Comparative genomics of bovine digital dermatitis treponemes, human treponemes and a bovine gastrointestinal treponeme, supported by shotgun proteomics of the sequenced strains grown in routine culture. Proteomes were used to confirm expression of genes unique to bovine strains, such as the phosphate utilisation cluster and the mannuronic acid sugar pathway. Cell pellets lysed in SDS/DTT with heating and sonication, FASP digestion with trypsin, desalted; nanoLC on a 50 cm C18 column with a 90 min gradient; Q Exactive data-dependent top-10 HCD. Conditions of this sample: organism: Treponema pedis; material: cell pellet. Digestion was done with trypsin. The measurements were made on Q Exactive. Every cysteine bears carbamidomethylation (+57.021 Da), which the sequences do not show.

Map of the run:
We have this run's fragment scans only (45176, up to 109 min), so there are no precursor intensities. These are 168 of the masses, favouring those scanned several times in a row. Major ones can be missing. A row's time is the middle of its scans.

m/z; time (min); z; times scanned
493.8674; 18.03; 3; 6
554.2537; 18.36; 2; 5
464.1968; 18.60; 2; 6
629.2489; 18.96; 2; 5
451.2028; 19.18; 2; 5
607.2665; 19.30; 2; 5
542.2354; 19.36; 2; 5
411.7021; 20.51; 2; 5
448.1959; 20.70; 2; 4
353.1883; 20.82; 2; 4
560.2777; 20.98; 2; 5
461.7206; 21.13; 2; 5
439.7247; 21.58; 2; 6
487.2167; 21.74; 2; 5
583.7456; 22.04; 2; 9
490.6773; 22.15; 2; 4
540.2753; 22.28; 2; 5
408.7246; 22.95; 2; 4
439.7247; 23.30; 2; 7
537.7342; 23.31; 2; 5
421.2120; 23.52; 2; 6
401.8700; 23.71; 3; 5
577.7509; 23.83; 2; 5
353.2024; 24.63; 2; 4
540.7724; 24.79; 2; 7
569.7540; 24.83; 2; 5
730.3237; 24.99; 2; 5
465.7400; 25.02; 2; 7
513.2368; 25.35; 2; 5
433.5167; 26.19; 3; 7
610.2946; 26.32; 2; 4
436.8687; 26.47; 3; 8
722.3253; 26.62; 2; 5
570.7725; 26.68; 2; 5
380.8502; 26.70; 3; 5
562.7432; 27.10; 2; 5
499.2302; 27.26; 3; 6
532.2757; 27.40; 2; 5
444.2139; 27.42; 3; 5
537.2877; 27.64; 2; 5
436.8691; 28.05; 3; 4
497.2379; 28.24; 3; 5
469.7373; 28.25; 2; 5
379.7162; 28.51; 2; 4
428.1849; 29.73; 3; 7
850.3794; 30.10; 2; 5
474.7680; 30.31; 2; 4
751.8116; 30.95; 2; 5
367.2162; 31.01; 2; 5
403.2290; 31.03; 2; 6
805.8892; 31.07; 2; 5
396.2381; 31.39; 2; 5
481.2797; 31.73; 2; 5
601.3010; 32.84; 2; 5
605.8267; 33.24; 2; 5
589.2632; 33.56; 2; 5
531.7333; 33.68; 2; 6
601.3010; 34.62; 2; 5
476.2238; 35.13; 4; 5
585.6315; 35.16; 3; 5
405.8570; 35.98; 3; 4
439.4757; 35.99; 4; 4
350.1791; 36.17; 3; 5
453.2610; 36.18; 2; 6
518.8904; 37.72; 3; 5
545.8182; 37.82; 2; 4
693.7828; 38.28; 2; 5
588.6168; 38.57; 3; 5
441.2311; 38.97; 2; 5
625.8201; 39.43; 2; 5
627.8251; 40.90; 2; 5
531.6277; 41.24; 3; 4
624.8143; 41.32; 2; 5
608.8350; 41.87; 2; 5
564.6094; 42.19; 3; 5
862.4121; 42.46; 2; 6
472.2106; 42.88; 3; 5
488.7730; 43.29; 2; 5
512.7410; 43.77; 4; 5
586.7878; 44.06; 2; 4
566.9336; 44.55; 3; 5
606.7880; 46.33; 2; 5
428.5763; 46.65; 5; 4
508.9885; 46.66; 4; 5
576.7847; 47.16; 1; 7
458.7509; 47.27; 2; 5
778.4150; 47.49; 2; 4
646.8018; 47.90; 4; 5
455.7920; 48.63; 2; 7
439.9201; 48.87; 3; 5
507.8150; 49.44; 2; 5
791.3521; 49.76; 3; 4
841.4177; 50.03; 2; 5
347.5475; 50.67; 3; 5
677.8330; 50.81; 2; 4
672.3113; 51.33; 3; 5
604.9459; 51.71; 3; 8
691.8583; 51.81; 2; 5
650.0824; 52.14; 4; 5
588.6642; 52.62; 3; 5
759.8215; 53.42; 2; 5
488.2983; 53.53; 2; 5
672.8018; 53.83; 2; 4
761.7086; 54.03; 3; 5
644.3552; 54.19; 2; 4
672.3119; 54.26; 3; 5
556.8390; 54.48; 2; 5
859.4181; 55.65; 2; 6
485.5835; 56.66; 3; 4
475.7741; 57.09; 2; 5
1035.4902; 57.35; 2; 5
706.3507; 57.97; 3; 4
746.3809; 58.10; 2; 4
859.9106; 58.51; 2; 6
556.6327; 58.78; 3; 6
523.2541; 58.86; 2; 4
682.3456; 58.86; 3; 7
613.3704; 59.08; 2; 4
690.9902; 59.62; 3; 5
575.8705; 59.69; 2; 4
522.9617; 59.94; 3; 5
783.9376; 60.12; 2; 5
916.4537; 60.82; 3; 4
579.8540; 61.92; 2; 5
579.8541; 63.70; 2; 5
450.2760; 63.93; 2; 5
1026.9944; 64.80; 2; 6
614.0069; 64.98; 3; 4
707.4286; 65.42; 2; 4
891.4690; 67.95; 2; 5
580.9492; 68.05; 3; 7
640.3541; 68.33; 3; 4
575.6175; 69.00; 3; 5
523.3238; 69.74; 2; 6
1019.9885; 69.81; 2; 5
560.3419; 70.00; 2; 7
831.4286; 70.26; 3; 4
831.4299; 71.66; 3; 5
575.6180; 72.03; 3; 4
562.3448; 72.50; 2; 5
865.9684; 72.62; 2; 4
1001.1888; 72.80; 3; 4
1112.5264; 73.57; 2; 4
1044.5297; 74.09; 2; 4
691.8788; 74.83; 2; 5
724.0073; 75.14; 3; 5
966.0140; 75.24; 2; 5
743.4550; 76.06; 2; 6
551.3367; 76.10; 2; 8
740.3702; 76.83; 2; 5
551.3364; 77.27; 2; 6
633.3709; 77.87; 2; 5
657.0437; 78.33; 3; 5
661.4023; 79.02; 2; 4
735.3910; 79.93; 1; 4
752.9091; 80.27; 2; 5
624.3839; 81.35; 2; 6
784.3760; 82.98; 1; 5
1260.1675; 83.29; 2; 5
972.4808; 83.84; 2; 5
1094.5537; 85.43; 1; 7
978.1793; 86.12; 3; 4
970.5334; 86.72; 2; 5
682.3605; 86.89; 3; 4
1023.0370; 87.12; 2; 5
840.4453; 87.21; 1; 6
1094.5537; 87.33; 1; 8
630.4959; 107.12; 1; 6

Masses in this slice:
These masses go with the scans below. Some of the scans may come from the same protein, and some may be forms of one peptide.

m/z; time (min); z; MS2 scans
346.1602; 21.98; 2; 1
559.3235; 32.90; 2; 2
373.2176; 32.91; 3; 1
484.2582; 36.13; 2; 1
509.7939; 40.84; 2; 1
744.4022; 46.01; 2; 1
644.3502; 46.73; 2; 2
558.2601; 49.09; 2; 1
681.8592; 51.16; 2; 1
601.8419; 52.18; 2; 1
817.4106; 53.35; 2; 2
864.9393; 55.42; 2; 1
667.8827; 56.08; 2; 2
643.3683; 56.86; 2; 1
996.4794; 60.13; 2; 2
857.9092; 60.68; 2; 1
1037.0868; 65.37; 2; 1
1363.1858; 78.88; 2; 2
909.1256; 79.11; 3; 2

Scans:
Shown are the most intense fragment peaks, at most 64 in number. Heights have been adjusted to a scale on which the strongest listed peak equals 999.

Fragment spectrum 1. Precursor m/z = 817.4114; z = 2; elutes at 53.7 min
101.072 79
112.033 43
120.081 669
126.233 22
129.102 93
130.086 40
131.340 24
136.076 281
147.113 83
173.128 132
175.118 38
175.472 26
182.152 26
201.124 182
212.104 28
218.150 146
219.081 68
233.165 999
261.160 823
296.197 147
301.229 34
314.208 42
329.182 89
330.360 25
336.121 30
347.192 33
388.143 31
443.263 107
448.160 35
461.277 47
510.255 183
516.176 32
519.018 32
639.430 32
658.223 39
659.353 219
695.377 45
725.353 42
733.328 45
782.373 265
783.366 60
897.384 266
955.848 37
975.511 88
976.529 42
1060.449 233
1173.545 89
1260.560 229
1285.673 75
Fragment ions:
y1	147.113
y2	218.150
y3	347.192
y4	510.255
y6	725.353
y7	782.373
y8	897.384
y9	1060.449
y10	1173.545
y11	1260.560
b2	261.160
b4	461.277
y1-H2O	129.102
y1-NH3	130.086
y2-NH3	201.124
y3-H2O	329.182
b4-H2O	443.263
a2	233.165
int ISL-H2O	296.197
int ISL	314.208
int YDG	336.121
int DGSQ	388.143
imm. Q	101.072
imm. F	120.081
imm. Y	136.076
Best candidate: IFISLYDGSQYEAK (prob. 0.99)

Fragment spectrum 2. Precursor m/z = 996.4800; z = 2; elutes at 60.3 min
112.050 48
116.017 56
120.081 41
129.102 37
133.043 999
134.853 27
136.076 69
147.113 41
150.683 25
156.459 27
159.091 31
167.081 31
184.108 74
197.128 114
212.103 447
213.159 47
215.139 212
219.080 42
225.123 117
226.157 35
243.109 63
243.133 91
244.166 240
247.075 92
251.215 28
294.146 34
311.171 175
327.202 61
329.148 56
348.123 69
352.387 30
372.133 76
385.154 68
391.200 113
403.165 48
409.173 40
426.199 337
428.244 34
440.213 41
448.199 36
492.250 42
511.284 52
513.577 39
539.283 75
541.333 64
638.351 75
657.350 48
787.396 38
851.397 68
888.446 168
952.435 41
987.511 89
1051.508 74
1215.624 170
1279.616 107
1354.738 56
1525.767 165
Fragment ions:
y1	147.113
y2	244.166
y3	391.200
y4	492.250
y7	851.397
y8	952.435
y9	1051.508
y11	1279.616
b2	243.133
b3	403.165
y1-H2O	129.102
y3-CH4SO	327.202
y5-CH4SO	541.333
y7-CH4SO	787.396
y8-CH4SO	888.446
y9-CH4SO	987.511
y11-CH4SO	1215.624
b2-H2O	225.123
b3-H2O	385.154
a2	215.139
int PNV	311.171
int TMD	348.123
int CPN	372.133
int PNVD	426.199
int PNVDL	539.283
int PNVDLV	638.351
imm. C(cam)	133.043
Best candidate: ELCPNVDLVTMDITM[Oxidation]PK (prob. 0.99)

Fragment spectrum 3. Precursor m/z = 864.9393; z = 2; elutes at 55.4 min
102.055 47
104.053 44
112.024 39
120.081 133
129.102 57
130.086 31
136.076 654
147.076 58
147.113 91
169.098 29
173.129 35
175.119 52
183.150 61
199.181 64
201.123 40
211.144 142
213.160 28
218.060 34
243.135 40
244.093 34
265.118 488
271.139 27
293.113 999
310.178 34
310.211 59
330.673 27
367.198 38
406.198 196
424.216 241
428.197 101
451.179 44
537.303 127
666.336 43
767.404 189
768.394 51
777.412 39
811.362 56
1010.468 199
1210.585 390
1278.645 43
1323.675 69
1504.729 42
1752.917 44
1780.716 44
Fragment ions:
y1	147.113
y2	310.178
y3	367.198
y4	424.216
y5	537.303
y6	666.336
y7	767.404
y9	1010.468
y11	1210.585
y12	1323.675
b2	293.113
b3	406.198
y1-H2O	129.102
y1-NH3	130.086
a2	265.118
int IS-CO	173.129
int IS	201.123
int EI	243.135
int NE	244.093
imm. E	102.055
imm. Y	136.076
Best candidate: YEIISLNETELGGYK (prob. 0.99)

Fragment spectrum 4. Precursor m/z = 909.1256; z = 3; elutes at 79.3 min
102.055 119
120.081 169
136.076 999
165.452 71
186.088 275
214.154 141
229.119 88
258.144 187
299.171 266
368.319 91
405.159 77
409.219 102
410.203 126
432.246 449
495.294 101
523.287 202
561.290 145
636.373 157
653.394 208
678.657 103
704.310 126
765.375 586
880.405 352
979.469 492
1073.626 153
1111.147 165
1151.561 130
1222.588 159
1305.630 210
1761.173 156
Fragment ions:
y4	432.246
y5	561.290
y7	765.375
y8	880.405
y9	979.469
y11	1151.561
y12	1222.588
b3	299.171
b6	653.394
b12	1305.630
y2-H2O	258.144
b4-H2O	409.219
b4-NH3	410.203
b5-NH3	523.287
b6-NH3	636.373
a2	214.154
int GQ	186.088
int EV	229.119
imm. E	102.055
imm. F	120.081
imm. Y	136.076
Best candidate: QIGQILSSEGYEVVATAVDGFEGVEK (prob. 0.90)

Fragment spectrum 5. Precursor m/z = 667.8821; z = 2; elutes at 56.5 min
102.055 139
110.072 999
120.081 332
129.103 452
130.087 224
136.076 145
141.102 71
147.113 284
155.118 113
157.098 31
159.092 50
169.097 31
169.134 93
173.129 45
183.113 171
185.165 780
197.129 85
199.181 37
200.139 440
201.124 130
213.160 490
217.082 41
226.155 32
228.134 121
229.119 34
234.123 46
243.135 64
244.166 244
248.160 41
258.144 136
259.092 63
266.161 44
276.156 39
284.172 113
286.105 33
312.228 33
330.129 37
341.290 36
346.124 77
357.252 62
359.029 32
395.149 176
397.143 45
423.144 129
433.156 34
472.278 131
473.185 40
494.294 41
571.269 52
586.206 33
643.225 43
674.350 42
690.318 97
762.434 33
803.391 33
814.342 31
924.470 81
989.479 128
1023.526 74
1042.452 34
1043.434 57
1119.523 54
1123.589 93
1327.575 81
Fragment ions:
y1	147.113
y2	248.160
y4	494.294
y8	924.470
y9	1023.526
b2	213.160
b3	312.228
y1-H2O	129.103
y1-NH3	130.087
a2	185.165
int VDD	330.129
imm. F	120.081
Best candidate: VLVVDDSIFVTK (prob. 0.99)

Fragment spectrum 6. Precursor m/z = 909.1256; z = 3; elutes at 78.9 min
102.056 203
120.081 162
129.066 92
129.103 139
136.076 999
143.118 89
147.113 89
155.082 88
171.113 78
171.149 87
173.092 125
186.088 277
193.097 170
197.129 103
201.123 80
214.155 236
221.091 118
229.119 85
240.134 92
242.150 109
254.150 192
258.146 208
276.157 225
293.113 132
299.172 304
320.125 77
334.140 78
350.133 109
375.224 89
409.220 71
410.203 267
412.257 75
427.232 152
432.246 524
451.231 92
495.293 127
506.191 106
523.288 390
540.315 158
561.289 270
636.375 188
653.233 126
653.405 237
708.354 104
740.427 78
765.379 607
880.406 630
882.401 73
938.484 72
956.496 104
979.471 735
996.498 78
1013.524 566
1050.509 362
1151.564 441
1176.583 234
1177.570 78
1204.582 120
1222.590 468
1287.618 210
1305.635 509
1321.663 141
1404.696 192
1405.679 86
Same precursor as scan 4 and at about the same time. Shared peaks include that scan's b12, y4, y5, y7, y8, y9, y11 and y12.
Fragment ions:
y1	147.113
y2	276.157
y3	375.224
y4	432.246
y5	561.289
y6	708.354
y7	765.379
y8	880.406
y9	979.471
y10	1050.509
y11	1151.564
y12	1222.590
y13	1321.663
b2	242.150
b3	299.172
b4	427.232
b5	540.315
b6	653.405
b7	740.427
b9	956.496
b10	1013.524
b11	1176.583
b12	1305.635
b13	1404.696
y1-H2O	129.103
y2-H2O	258.146
y12-H2O	1204.582
b4-H2O	409.220
b4-NH3	410.203
b5-NH3	523.288
b6-NH3	636.375
b9-H2O	938.484
b10-NH3	996.498
b12-H2O	1287.618
a2	214.155
int IG-CO	143.118
int AT-H2O	155.082
int IG	171.113
int AT	173.092
int GQ	186.088
int GY-CO	193.097
int LS	201.123
int GY	221.091
int EV	229.119
int YE	293.113
int DGF	320.125
int GFE	334.140
int EGY	350.133
int IGQI	412.257
imm. E	102.056
imm. F	120.081
imm. Y	136.076
Best candidate: QIGQILSSEGYEVVATAVDGFEGVEK (prob. 0.99)

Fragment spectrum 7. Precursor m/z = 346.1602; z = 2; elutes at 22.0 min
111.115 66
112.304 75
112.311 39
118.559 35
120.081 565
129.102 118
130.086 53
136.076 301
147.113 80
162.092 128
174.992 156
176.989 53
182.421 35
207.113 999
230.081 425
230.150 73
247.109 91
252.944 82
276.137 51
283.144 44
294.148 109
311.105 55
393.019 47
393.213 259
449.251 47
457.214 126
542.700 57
Fragment ions: no assignments
Best candidate: no confident match

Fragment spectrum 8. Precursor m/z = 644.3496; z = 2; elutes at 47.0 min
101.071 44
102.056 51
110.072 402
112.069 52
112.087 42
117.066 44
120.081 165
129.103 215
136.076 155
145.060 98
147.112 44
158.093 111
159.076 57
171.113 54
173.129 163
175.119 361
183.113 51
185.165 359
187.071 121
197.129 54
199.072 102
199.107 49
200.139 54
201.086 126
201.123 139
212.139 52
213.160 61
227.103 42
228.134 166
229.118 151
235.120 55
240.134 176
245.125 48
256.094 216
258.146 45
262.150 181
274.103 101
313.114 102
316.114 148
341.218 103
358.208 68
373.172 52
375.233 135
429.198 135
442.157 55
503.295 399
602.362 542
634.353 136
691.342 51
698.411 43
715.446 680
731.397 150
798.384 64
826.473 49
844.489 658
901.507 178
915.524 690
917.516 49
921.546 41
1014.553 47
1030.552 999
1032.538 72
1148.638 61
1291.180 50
Fragment ions:
y1	175.119
y2	262.150
y3	375.233
y4	503.295
y5	602.362
y6	715.446
y7	844.489
y8	915.524
y9	1030.552
b2	145.060
b3	258.146
b4	373.172
y1-NH3	158.093
y2-NH3	245.125
y3-NH3	358.208
y6-NH3	698.411
y7-H2O	826.473
b3-H2O	240.134
a2	117.066
int DA-CO	159.076
int SI-CO	173.129
int SI-H2O	183.113
int LV-CO	185.165
int DA	187.071
int VQ-CO	200.139
int AE	201.086
int SI	201.123
int LV	213.160
int VQ	228.134
int ID	229.118
int DAE	316.114
int LVQ	341.218
int IDAE	429.198
imm. Q	101.071
imm. E	102.056
imm. R-NH3	112.087
Best candidate: GSIDAELVQISR (prob. 0.99)

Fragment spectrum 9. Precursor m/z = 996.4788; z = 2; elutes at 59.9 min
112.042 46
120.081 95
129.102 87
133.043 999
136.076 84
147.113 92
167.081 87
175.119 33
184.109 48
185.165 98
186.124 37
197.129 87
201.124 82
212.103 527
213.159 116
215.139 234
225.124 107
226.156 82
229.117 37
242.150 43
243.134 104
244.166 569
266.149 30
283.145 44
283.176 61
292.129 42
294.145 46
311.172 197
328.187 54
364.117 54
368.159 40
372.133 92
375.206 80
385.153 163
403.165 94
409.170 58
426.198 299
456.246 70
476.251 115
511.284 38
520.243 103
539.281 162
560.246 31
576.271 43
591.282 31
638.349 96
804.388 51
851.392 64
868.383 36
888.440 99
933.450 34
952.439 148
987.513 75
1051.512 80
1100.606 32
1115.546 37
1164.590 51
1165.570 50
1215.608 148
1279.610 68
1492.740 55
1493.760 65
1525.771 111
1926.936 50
Same precursor as scan 2 and at about the same time. A modification may sit on another residue here, which would move the fragments between the two sites. Recurring here: scan 2's b2, b3, y1, y2, y7, y8, y9 and y11.
Fragment ions:
y1	147.113
y2	244.166
y3	375.206
y4	476.251
y7	851.392
y8	952.439
y9	1051.512
y10	1164.590
y11	1279.610
y13	1492.740
b2	243.134
b3	403.165
y1-H2O	129.102
y2-H2O	226.156
y9-CH4SO	987.513
y10-CH4SO	1100.606
b2-H2O	225.124
b3-H2O	385.153
a2	215.139
int PNV	311.172
int VDL	328.187
int TM[Oxidation]D	364.117
int CPN	372.133
int PNVD	426.198
int PNVDL	539.281
int PNVDLV	638.349
imm. C(cam)	133.043
Best candidate: ELCPNVDLVTM[Oxidation]DITMPK (prob. 0.99)

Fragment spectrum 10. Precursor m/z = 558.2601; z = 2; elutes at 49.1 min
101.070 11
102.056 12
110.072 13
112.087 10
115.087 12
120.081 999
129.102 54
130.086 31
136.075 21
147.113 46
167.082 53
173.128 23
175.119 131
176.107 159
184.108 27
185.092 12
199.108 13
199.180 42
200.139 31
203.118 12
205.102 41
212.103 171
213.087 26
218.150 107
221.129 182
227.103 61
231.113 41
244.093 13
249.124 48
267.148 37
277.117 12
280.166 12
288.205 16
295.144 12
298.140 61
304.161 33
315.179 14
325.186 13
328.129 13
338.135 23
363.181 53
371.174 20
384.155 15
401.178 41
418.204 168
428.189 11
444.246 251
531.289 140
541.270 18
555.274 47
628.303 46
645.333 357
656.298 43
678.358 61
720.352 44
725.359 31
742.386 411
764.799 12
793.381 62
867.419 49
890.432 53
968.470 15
Fragment ions:
y1	175.119
y2	304.161
y3	418.204
y4	531.289
y5	645.333
y6	742.386
y3-NH3	401.178
y5-NH3	628.303
y6-NH3	725.359
y6-NH3(2+)	363.181
int PN-CO	184.108
int PN	212.103
int NE	244.093
int PNI	325.186
imm. Q	101.070
imm. E	102.056
imm. R-NH3	112.087
imm. F	120.081
Best candidate: [Gln->pyro-Glu]-QDFPNINER (prob. 0.99)

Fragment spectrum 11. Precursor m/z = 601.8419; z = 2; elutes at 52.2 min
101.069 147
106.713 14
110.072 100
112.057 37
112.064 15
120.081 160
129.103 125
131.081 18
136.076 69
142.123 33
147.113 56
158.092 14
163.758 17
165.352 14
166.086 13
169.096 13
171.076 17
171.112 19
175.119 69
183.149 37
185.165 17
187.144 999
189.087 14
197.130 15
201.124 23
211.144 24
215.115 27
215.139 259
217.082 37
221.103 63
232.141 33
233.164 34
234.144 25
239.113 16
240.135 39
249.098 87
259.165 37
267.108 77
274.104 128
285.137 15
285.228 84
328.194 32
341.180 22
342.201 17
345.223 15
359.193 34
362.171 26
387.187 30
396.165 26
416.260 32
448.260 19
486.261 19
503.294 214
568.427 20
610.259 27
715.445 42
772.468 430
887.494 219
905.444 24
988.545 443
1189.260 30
Fragment ions:
y1	175.119
y2	232.141
y3	345.223
y4	416.260
y5	503.294
y7	715.445
y8	772.468
y9	887.494
y10	988.545
b2	215.139
y1-NH3	158.092
y2-NH3	215.115
y3-NH3	328.194
b2-H2O	197.130
a2	187.144
int GI	171.112
int TD-CO	189.087
int TD	217.082
int TDG	274.104
int LTDG	387.187
Best candidate: TLTDGIVSALGR (prob. 0.99)

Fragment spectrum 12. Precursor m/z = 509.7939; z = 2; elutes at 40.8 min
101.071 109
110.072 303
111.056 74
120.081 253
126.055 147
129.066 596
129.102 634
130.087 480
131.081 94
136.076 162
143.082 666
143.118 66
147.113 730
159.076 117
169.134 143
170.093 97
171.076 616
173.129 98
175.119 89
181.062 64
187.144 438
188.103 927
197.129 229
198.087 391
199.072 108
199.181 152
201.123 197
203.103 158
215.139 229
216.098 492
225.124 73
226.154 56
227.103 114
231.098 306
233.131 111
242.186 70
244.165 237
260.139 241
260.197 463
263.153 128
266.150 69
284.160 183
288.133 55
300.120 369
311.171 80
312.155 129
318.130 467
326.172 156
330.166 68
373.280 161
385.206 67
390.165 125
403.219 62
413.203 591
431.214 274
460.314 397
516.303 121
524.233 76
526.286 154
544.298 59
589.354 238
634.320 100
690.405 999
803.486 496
Fragment ions:
y1	147.113
y2	260.197
y3	373.280
y4	460.314
y5	589.354
y6	690.405
y7	803.486
b2	216.098
y1-H2O	129.102
y1-NH3	130.087
y2-H2O	242.186
b2-H2O	198.087
b2-NH3	199.072
b3-H2O	311.171
b3-NH3	312.155
b4-NH3	413.203
a2	188.103
int SL-CO	173.129
int TL-CO	187.144
int TL-H2O	197.129
int SL	201.123
int TE-CO	203.103
int TL	215.139
int TE	231.098
int TES-H2O	300.120
int TES	318.130
int ESL	330.166
int LTES	431.214
Best candidate: NTLTESLLK (prob. 0.99)

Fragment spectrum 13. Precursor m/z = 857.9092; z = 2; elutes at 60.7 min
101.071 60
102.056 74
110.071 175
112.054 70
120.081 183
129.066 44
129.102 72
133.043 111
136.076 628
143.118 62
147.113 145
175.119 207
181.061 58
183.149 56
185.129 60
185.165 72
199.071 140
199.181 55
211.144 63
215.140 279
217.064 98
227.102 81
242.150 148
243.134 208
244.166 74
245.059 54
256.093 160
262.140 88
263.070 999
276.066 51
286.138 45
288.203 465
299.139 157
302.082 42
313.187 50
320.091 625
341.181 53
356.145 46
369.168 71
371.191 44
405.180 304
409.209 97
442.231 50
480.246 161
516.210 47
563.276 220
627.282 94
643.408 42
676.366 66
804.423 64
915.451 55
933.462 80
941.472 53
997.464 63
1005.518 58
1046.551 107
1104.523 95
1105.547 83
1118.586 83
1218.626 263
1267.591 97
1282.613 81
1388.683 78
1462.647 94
Fragment ions:
y1	147.113
y2	262.140
y3	409.209
y4	480.246
y5	627.282
y8	997.464
b2	263.070
b3	320.091
y1-H2O	129.102
y6-CH4SO	676.366
y7-CH4SO	804.423
y9-CH4SO	1046.551
b2-CH4SO	199.071
b2-H2O	245.059
b3-CH4SO	256.093
b3-H2O	302.082
b5-H2O	516.210
int DGI	286.138
int LEQ	371.191
int ALEQ	442.231
imm. Q	101.071
imm. E	102.056
imm. F	120.081
Best candidate: M[Oxidation]DGITALEQIM[Oxidation]AFDK (prob. 0.99)

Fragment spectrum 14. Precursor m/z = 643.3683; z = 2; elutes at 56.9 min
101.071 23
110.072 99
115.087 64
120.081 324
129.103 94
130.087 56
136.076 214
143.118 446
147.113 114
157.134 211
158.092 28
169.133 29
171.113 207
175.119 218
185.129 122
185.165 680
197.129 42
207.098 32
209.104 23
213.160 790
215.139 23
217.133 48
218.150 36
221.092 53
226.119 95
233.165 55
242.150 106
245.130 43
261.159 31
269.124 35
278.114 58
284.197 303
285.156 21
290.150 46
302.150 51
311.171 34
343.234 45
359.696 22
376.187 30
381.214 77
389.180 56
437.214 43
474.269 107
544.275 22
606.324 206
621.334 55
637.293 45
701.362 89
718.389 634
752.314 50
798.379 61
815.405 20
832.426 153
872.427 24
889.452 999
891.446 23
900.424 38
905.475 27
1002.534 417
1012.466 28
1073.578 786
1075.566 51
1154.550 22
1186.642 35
Fragment ions:
y1	175.119
y4	474.269
y5	621.334
y6	718.389
y6(2+)	359.696
y7	832.426
y8	889.452
y9	1002.534
y10	1073.578
y11	1186.642
b2	213.160
b3	284.197
y1-NH3	158.092
y6-NH3	701.362
y7-NH3	815.405
y8-NH3	872.427
a2	185.165
int LA-CO	157.134
int LA	185.129
int PF-CO	217.133
int PF	245.130
int GNP	269.124
int IGN	285.156
int PFG	302.150
int PFGLE	544.275
imm. F	120.081
Best candidate: VLAIGNPFGLER (prob. 0.98)
Looks chimeric with: GIAAFIDAEHALDPQYAK, charge 3, m/z 644.00; its peaks: y1 147.113, b2 171.113, y2 218.150, b3 242.150, y3 381.214, y5 606.324, y8 905.475

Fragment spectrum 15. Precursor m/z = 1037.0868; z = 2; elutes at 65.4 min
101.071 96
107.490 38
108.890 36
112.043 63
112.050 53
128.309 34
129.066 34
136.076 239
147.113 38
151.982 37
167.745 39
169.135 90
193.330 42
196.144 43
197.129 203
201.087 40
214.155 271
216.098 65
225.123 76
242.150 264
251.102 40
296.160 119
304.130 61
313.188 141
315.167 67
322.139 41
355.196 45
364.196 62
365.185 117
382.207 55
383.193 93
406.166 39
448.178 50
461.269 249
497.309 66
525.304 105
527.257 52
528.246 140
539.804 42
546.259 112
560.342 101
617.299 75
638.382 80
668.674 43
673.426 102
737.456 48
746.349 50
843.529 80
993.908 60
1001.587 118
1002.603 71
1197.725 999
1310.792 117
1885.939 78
Fragment ions:
y1	147.113
y4	461.269
y5	560.342
y6	673.426
y8	843.529
y10	1001.587
y12	1197.725
y13	1310.792
b2	242.150
b3	313.188
b2-NH3	225.123
b3-NH3	296.160
b4-H2O	382.207
b4-NH3	383.193
b5-NH3	546.259
b6-NH3	617.299
b7-NH3	746.349
a1	101.071
a2	214.155
int AG	129.066
int PV-CO	169.135
int PV	197.129
int AE	201.087
int SQ	216.098
int SY	251.102
int ASY-H2O	304.130
int VSQ	315.167
int ASY	322.139
int PVSA	355.196
int PVSAGL	525.304
imm. Y	136.076
Best candidate: QLASYAELPVSAGLLVSQVK (prob. 0.99)

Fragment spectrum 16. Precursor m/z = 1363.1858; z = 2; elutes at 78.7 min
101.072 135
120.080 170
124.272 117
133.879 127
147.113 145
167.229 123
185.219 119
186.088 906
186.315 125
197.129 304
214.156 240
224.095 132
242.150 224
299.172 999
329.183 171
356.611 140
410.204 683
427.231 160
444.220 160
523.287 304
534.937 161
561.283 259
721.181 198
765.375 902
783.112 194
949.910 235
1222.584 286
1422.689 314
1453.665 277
The same neutral mass as scan 4, at another charge. The peaks in common include that scan's b3, y5, y7 and y12.
Fragment ions:
y1	147.113
y5	561.283
y7	765.375
y12	1222.584
b2	242.150
b3	299.172
b4	427.231
b4-NH3	410.204
b5-NH3	523.287
a1	101.072
a2	214.156
int GQ	186.088
imm. F	120.080
Best candidate: QIGQILSSEGYEVVATAVDGFEGVEK (prob. 0.90)

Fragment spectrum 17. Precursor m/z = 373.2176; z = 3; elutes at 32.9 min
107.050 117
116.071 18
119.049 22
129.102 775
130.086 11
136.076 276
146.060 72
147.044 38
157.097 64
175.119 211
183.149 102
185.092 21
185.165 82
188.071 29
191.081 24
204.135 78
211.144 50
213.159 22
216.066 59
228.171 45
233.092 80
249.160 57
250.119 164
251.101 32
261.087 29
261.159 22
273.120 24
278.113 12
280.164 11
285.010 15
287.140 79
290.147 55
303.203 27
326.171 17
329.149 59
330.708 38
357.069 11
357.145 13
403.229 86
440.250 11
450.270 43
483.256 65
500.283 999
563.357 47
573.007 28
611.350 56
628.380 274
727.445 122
Fragment ions:
y1	175.119
y2	290.147
y3	403.229
y4	500.283
y5	628.380
y6	727.445
b2	278.113
y2-NH3	273.120
y4-NH3	483.256
y5-NH3	611.350
b2-NH3	261.087
a2	250.119
int PL-CO	183.149
int IV-CO	185.165
int PL	211.144
int IV	213.159
int VK	228.171
int PLD	326.171
imm. Y	136.076
Best candidate: NYIVKPLDR (prob. 0.99)

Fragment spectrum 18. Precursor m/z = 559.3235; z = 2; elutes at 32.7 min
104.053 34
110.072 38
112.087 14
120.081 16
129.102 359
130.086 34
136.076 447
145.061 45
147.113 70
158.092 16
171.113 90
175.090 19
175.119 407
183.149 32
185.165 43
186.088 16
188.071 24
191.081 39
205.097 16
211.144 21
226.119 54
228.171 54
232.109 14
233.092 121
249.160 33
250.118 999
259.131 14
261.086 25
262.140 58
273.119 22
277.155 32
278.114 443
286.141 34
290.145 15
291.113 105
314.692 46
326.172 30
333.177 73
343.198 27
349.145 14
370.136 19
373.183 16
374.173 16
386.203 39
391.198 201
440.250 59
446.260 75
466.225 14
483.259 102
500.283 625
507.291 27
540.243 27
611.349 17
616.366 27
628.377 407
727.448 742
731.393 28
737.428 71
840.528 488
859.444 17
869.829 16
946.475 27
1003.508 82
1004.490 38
Same neutral mass as scan 17, at another charge and at about the same time. Shared peaks include that scan's b2, y1, y2, y4, y5 and y6.
Fragment ions:
y1	175.119
y2	290.145
y4	500.283
y5	628.377
y5(2+)	314.692
y6	727.448
y7	840.528
b2	278.114
b3	391.198
y1-NH3	158.092
y2-NH3	273.119
y3-NH3	386.203
y4-NH3	483.259
y5-NH3	611.349
b2-NH3	261.086
b3-H2O	373.183
b3-NH3	374.173
a2	250.118
int PL-CO	183.149
int PL	211.144
int VK	228.171
int YI-CO	249.160
int YI	277.155
int PLD	326.172
imm. R-NH3	112.087
imm. Y	136.076
Best candidate: NYIVKPLDR (prob. 0.99)
Looks chimeric with: IGSGADGIIADK, charge 2, m/z 558.80; its peaks: y1 147.113, b2 171.113, y2 262.140, y3 333.177, y4 446.260, y6 616.366, y7 731.393, y11 1003.508

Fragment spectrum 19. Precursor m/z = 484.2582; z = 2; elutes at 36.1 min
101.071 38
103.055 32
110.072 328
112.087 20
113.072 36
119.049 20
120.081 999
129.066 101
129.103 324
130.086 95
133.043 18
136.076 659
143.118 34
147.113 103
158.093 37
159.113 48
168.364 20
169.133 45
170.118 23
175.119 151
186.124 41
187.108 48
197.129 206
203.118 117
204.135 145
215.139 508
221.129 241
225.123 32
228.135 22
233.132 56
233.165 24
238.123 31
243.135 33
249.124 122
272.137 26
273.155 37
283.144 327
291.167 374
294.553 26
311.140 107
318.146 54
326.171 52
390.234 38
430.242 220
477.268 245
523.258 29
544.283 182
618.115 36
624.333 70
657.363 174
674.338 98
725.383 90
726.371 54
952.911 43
Fragment ions:
y1	147.113
y2	204.135
y3	291.167
y4	390.234
y5	477.268
y6	624.333
y7	725.383
b2	243.135
y1-H2O	129.103
y1-NH3	130.086
y2-H2O	186.124
y2-NH3	187.108
y3-H2O	273.155
b2-H2O	225.123
b3-H2O	326.171
a2	215.139
int TF-CO	221.129
int TF	249.124
imm. F	120.081
Best candidate: EITFSVSGK (prob. 0.99)

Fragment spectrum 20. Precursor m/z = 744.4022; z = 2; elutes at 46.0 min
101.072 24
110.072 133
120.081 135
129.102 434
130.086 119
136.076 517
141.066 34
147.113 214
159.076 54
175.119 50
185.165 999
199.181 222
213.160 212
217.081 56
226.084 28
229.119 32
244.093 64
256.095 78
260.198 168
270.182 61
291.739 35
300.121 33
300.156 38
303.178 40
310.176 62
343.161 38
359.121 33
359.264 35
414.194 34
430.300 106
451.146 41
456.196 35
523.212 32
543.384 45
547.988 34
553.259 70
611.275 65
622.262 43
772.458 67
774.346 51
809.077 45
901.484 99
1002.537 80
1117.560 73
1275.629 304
Fragment ions:
y1	147.113
y2	260.198
y3	359.264
y4	430.300
y5	543.384
y7	772.458
y8	901.484
y9	1002.537
y10	1117.560
y12	1275.629
b2	213.160
b3	270.182
y1-H2O	129.102
y1-NH3	130.086
a2	185.165
int GT-H2O	141.066
int GT	159.076
int TD	217.081
int DL	229.119
int EN	244.093
int DLA	300.156
int NDL	343.161
int END	359.121
int NDLA	414.194
Best candidate: IVGTDTENDLAVLK (prob. 0.99)

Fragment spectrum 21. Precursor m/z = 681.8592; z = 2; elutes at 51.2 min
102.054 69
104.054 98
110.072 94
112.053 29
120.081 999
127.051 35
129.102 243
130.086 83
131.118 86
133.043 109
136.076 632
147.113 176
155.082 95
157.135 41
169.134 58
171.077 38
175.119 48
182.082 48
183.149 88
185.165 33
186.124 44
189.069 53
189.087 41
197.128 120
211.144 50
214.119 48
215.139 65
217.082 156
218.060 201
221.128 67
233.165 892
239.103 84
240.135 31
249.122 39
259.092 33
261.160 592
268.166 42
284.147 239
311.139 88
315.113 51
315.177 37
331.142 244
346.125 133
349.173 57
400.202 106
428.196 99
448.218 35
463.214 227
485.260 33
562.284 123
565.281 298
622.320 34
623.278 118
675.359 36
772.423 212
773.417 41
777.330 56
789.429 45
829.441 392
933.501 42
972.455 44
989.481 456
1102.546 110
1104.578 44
Fragment ions:
y1	147.113
y3	349.173
y4	463.214
y5	562.284
y6	675.359
y7	772.423
y8	829.441
y9	989.481
y10	1102.546
b2	261.160
y1-H2O	129.102
y1-NH3	130.086
y9-NH3	972.455
a2	233.165
int GP	155.082
int PL-CO	183.149
int VN-CO	186.124
int PL	211.144
int VN	214.119
int CG	218.060
int GPL	268.166
int CGP	315.113
int ICG	331.142
int ICGP	428.196
imm. F	120.081
imm. C(cam)	133.043
Best candidate: LFICGPLVNSDK (prob. 0.99)

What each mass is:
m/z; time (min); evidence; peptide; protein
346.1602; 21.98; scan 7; unassigned; -
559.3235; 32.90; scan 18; NYIVKPLDR; Chemotaxis protein CheY (A0AA87NQ80)
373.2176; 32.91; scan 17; NYIVKPLDR; Chemotaxis protein CheY (A0AA87NQ80)
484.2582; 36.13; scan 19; EITFSVSGK; a variant or close relative of prfA
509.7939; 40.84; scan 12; NTLTESLLK; YCII-related domain-containing protein (S6A902)
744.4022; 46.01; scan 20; IVGTDTENDLAVLK; htrA-1
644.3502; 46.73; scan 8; GSIDAELVQISR; htrA-1
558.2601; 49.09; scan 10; [Gln->pyro-Glu]-QDFPNINER; a variant or close relative of Chemotaxis protein CheY (A0AA87NQ80)
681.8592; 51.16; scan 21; LFICGPLVNSDK; YCII-related domain-containing protein (S6A902)
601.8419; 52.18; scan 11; TLTDGIVSALGR; htrA-1
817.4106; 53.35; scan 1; IFISLYDGSQYEAK; htrA-1
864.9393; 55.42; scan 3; YEIISLNETELGGYK; a variant or close relative of prfA
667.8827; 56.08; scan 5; VLVVDDSIFVTK; a variant or close relative of Chemotaxis protein CheY (A0AA87NQ80)
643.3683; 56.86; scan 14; VLAIGNPFGLER; htrA-1
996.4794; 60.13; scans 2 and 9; ELCPNVDLVTMDITM[Oxidation]PK; Chemotaxis protein CheY (A0AA87NQ80)
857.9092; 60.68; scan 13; M[Oxidation]DGITALEQIM[Oxidation]AFDK; Chemotaxis protein CheY (A0AA87NQ80)
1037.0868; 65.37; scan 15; QLASYAELPVSAGLLVSQVK; htrA-1
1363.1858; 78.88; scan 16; QIGQILSSEGYEVVATAVDGFEGVEK; a variant or close relative of Chemotaxis protein CheY (A0AA87NQ80)
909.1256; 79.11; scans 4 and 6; QIGQILSSEGYEVVATAVDGFEGVEK; a variant or close relative of Chemotaxis protein CheY (A0AA87NQ80)

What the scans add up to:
- Scans 1, 8, 11, 14, 15 and 20: 6 peptides of Trypsin domain/PDZ (htrA-1, S5ZVP4, Treponema pedis). These scans cover residues 145-172, 198-221 and 299-330 of its 413 residues.
- Scans 2, 4, 5, 6, 9, 10, 13, 16, 17 and 18: 6 peptides of Chemotaxis protein CheY (HMPREF9195_02113, A0AA87NQ80, Treponema medium) or of its close relatives.
- Scans 3 and 19: 2 peptides of Peptide chain release factor 1 (prfA, A0AA87NP85, Treponema medium) or of its close relatives.
- Scans 12 and 21: 2 peptides of YCII-related domain-containing protein (TPE_2250, S6A902, Treponema pedis). These scans cover residues 14-22 and 37-48 of its 97 residues.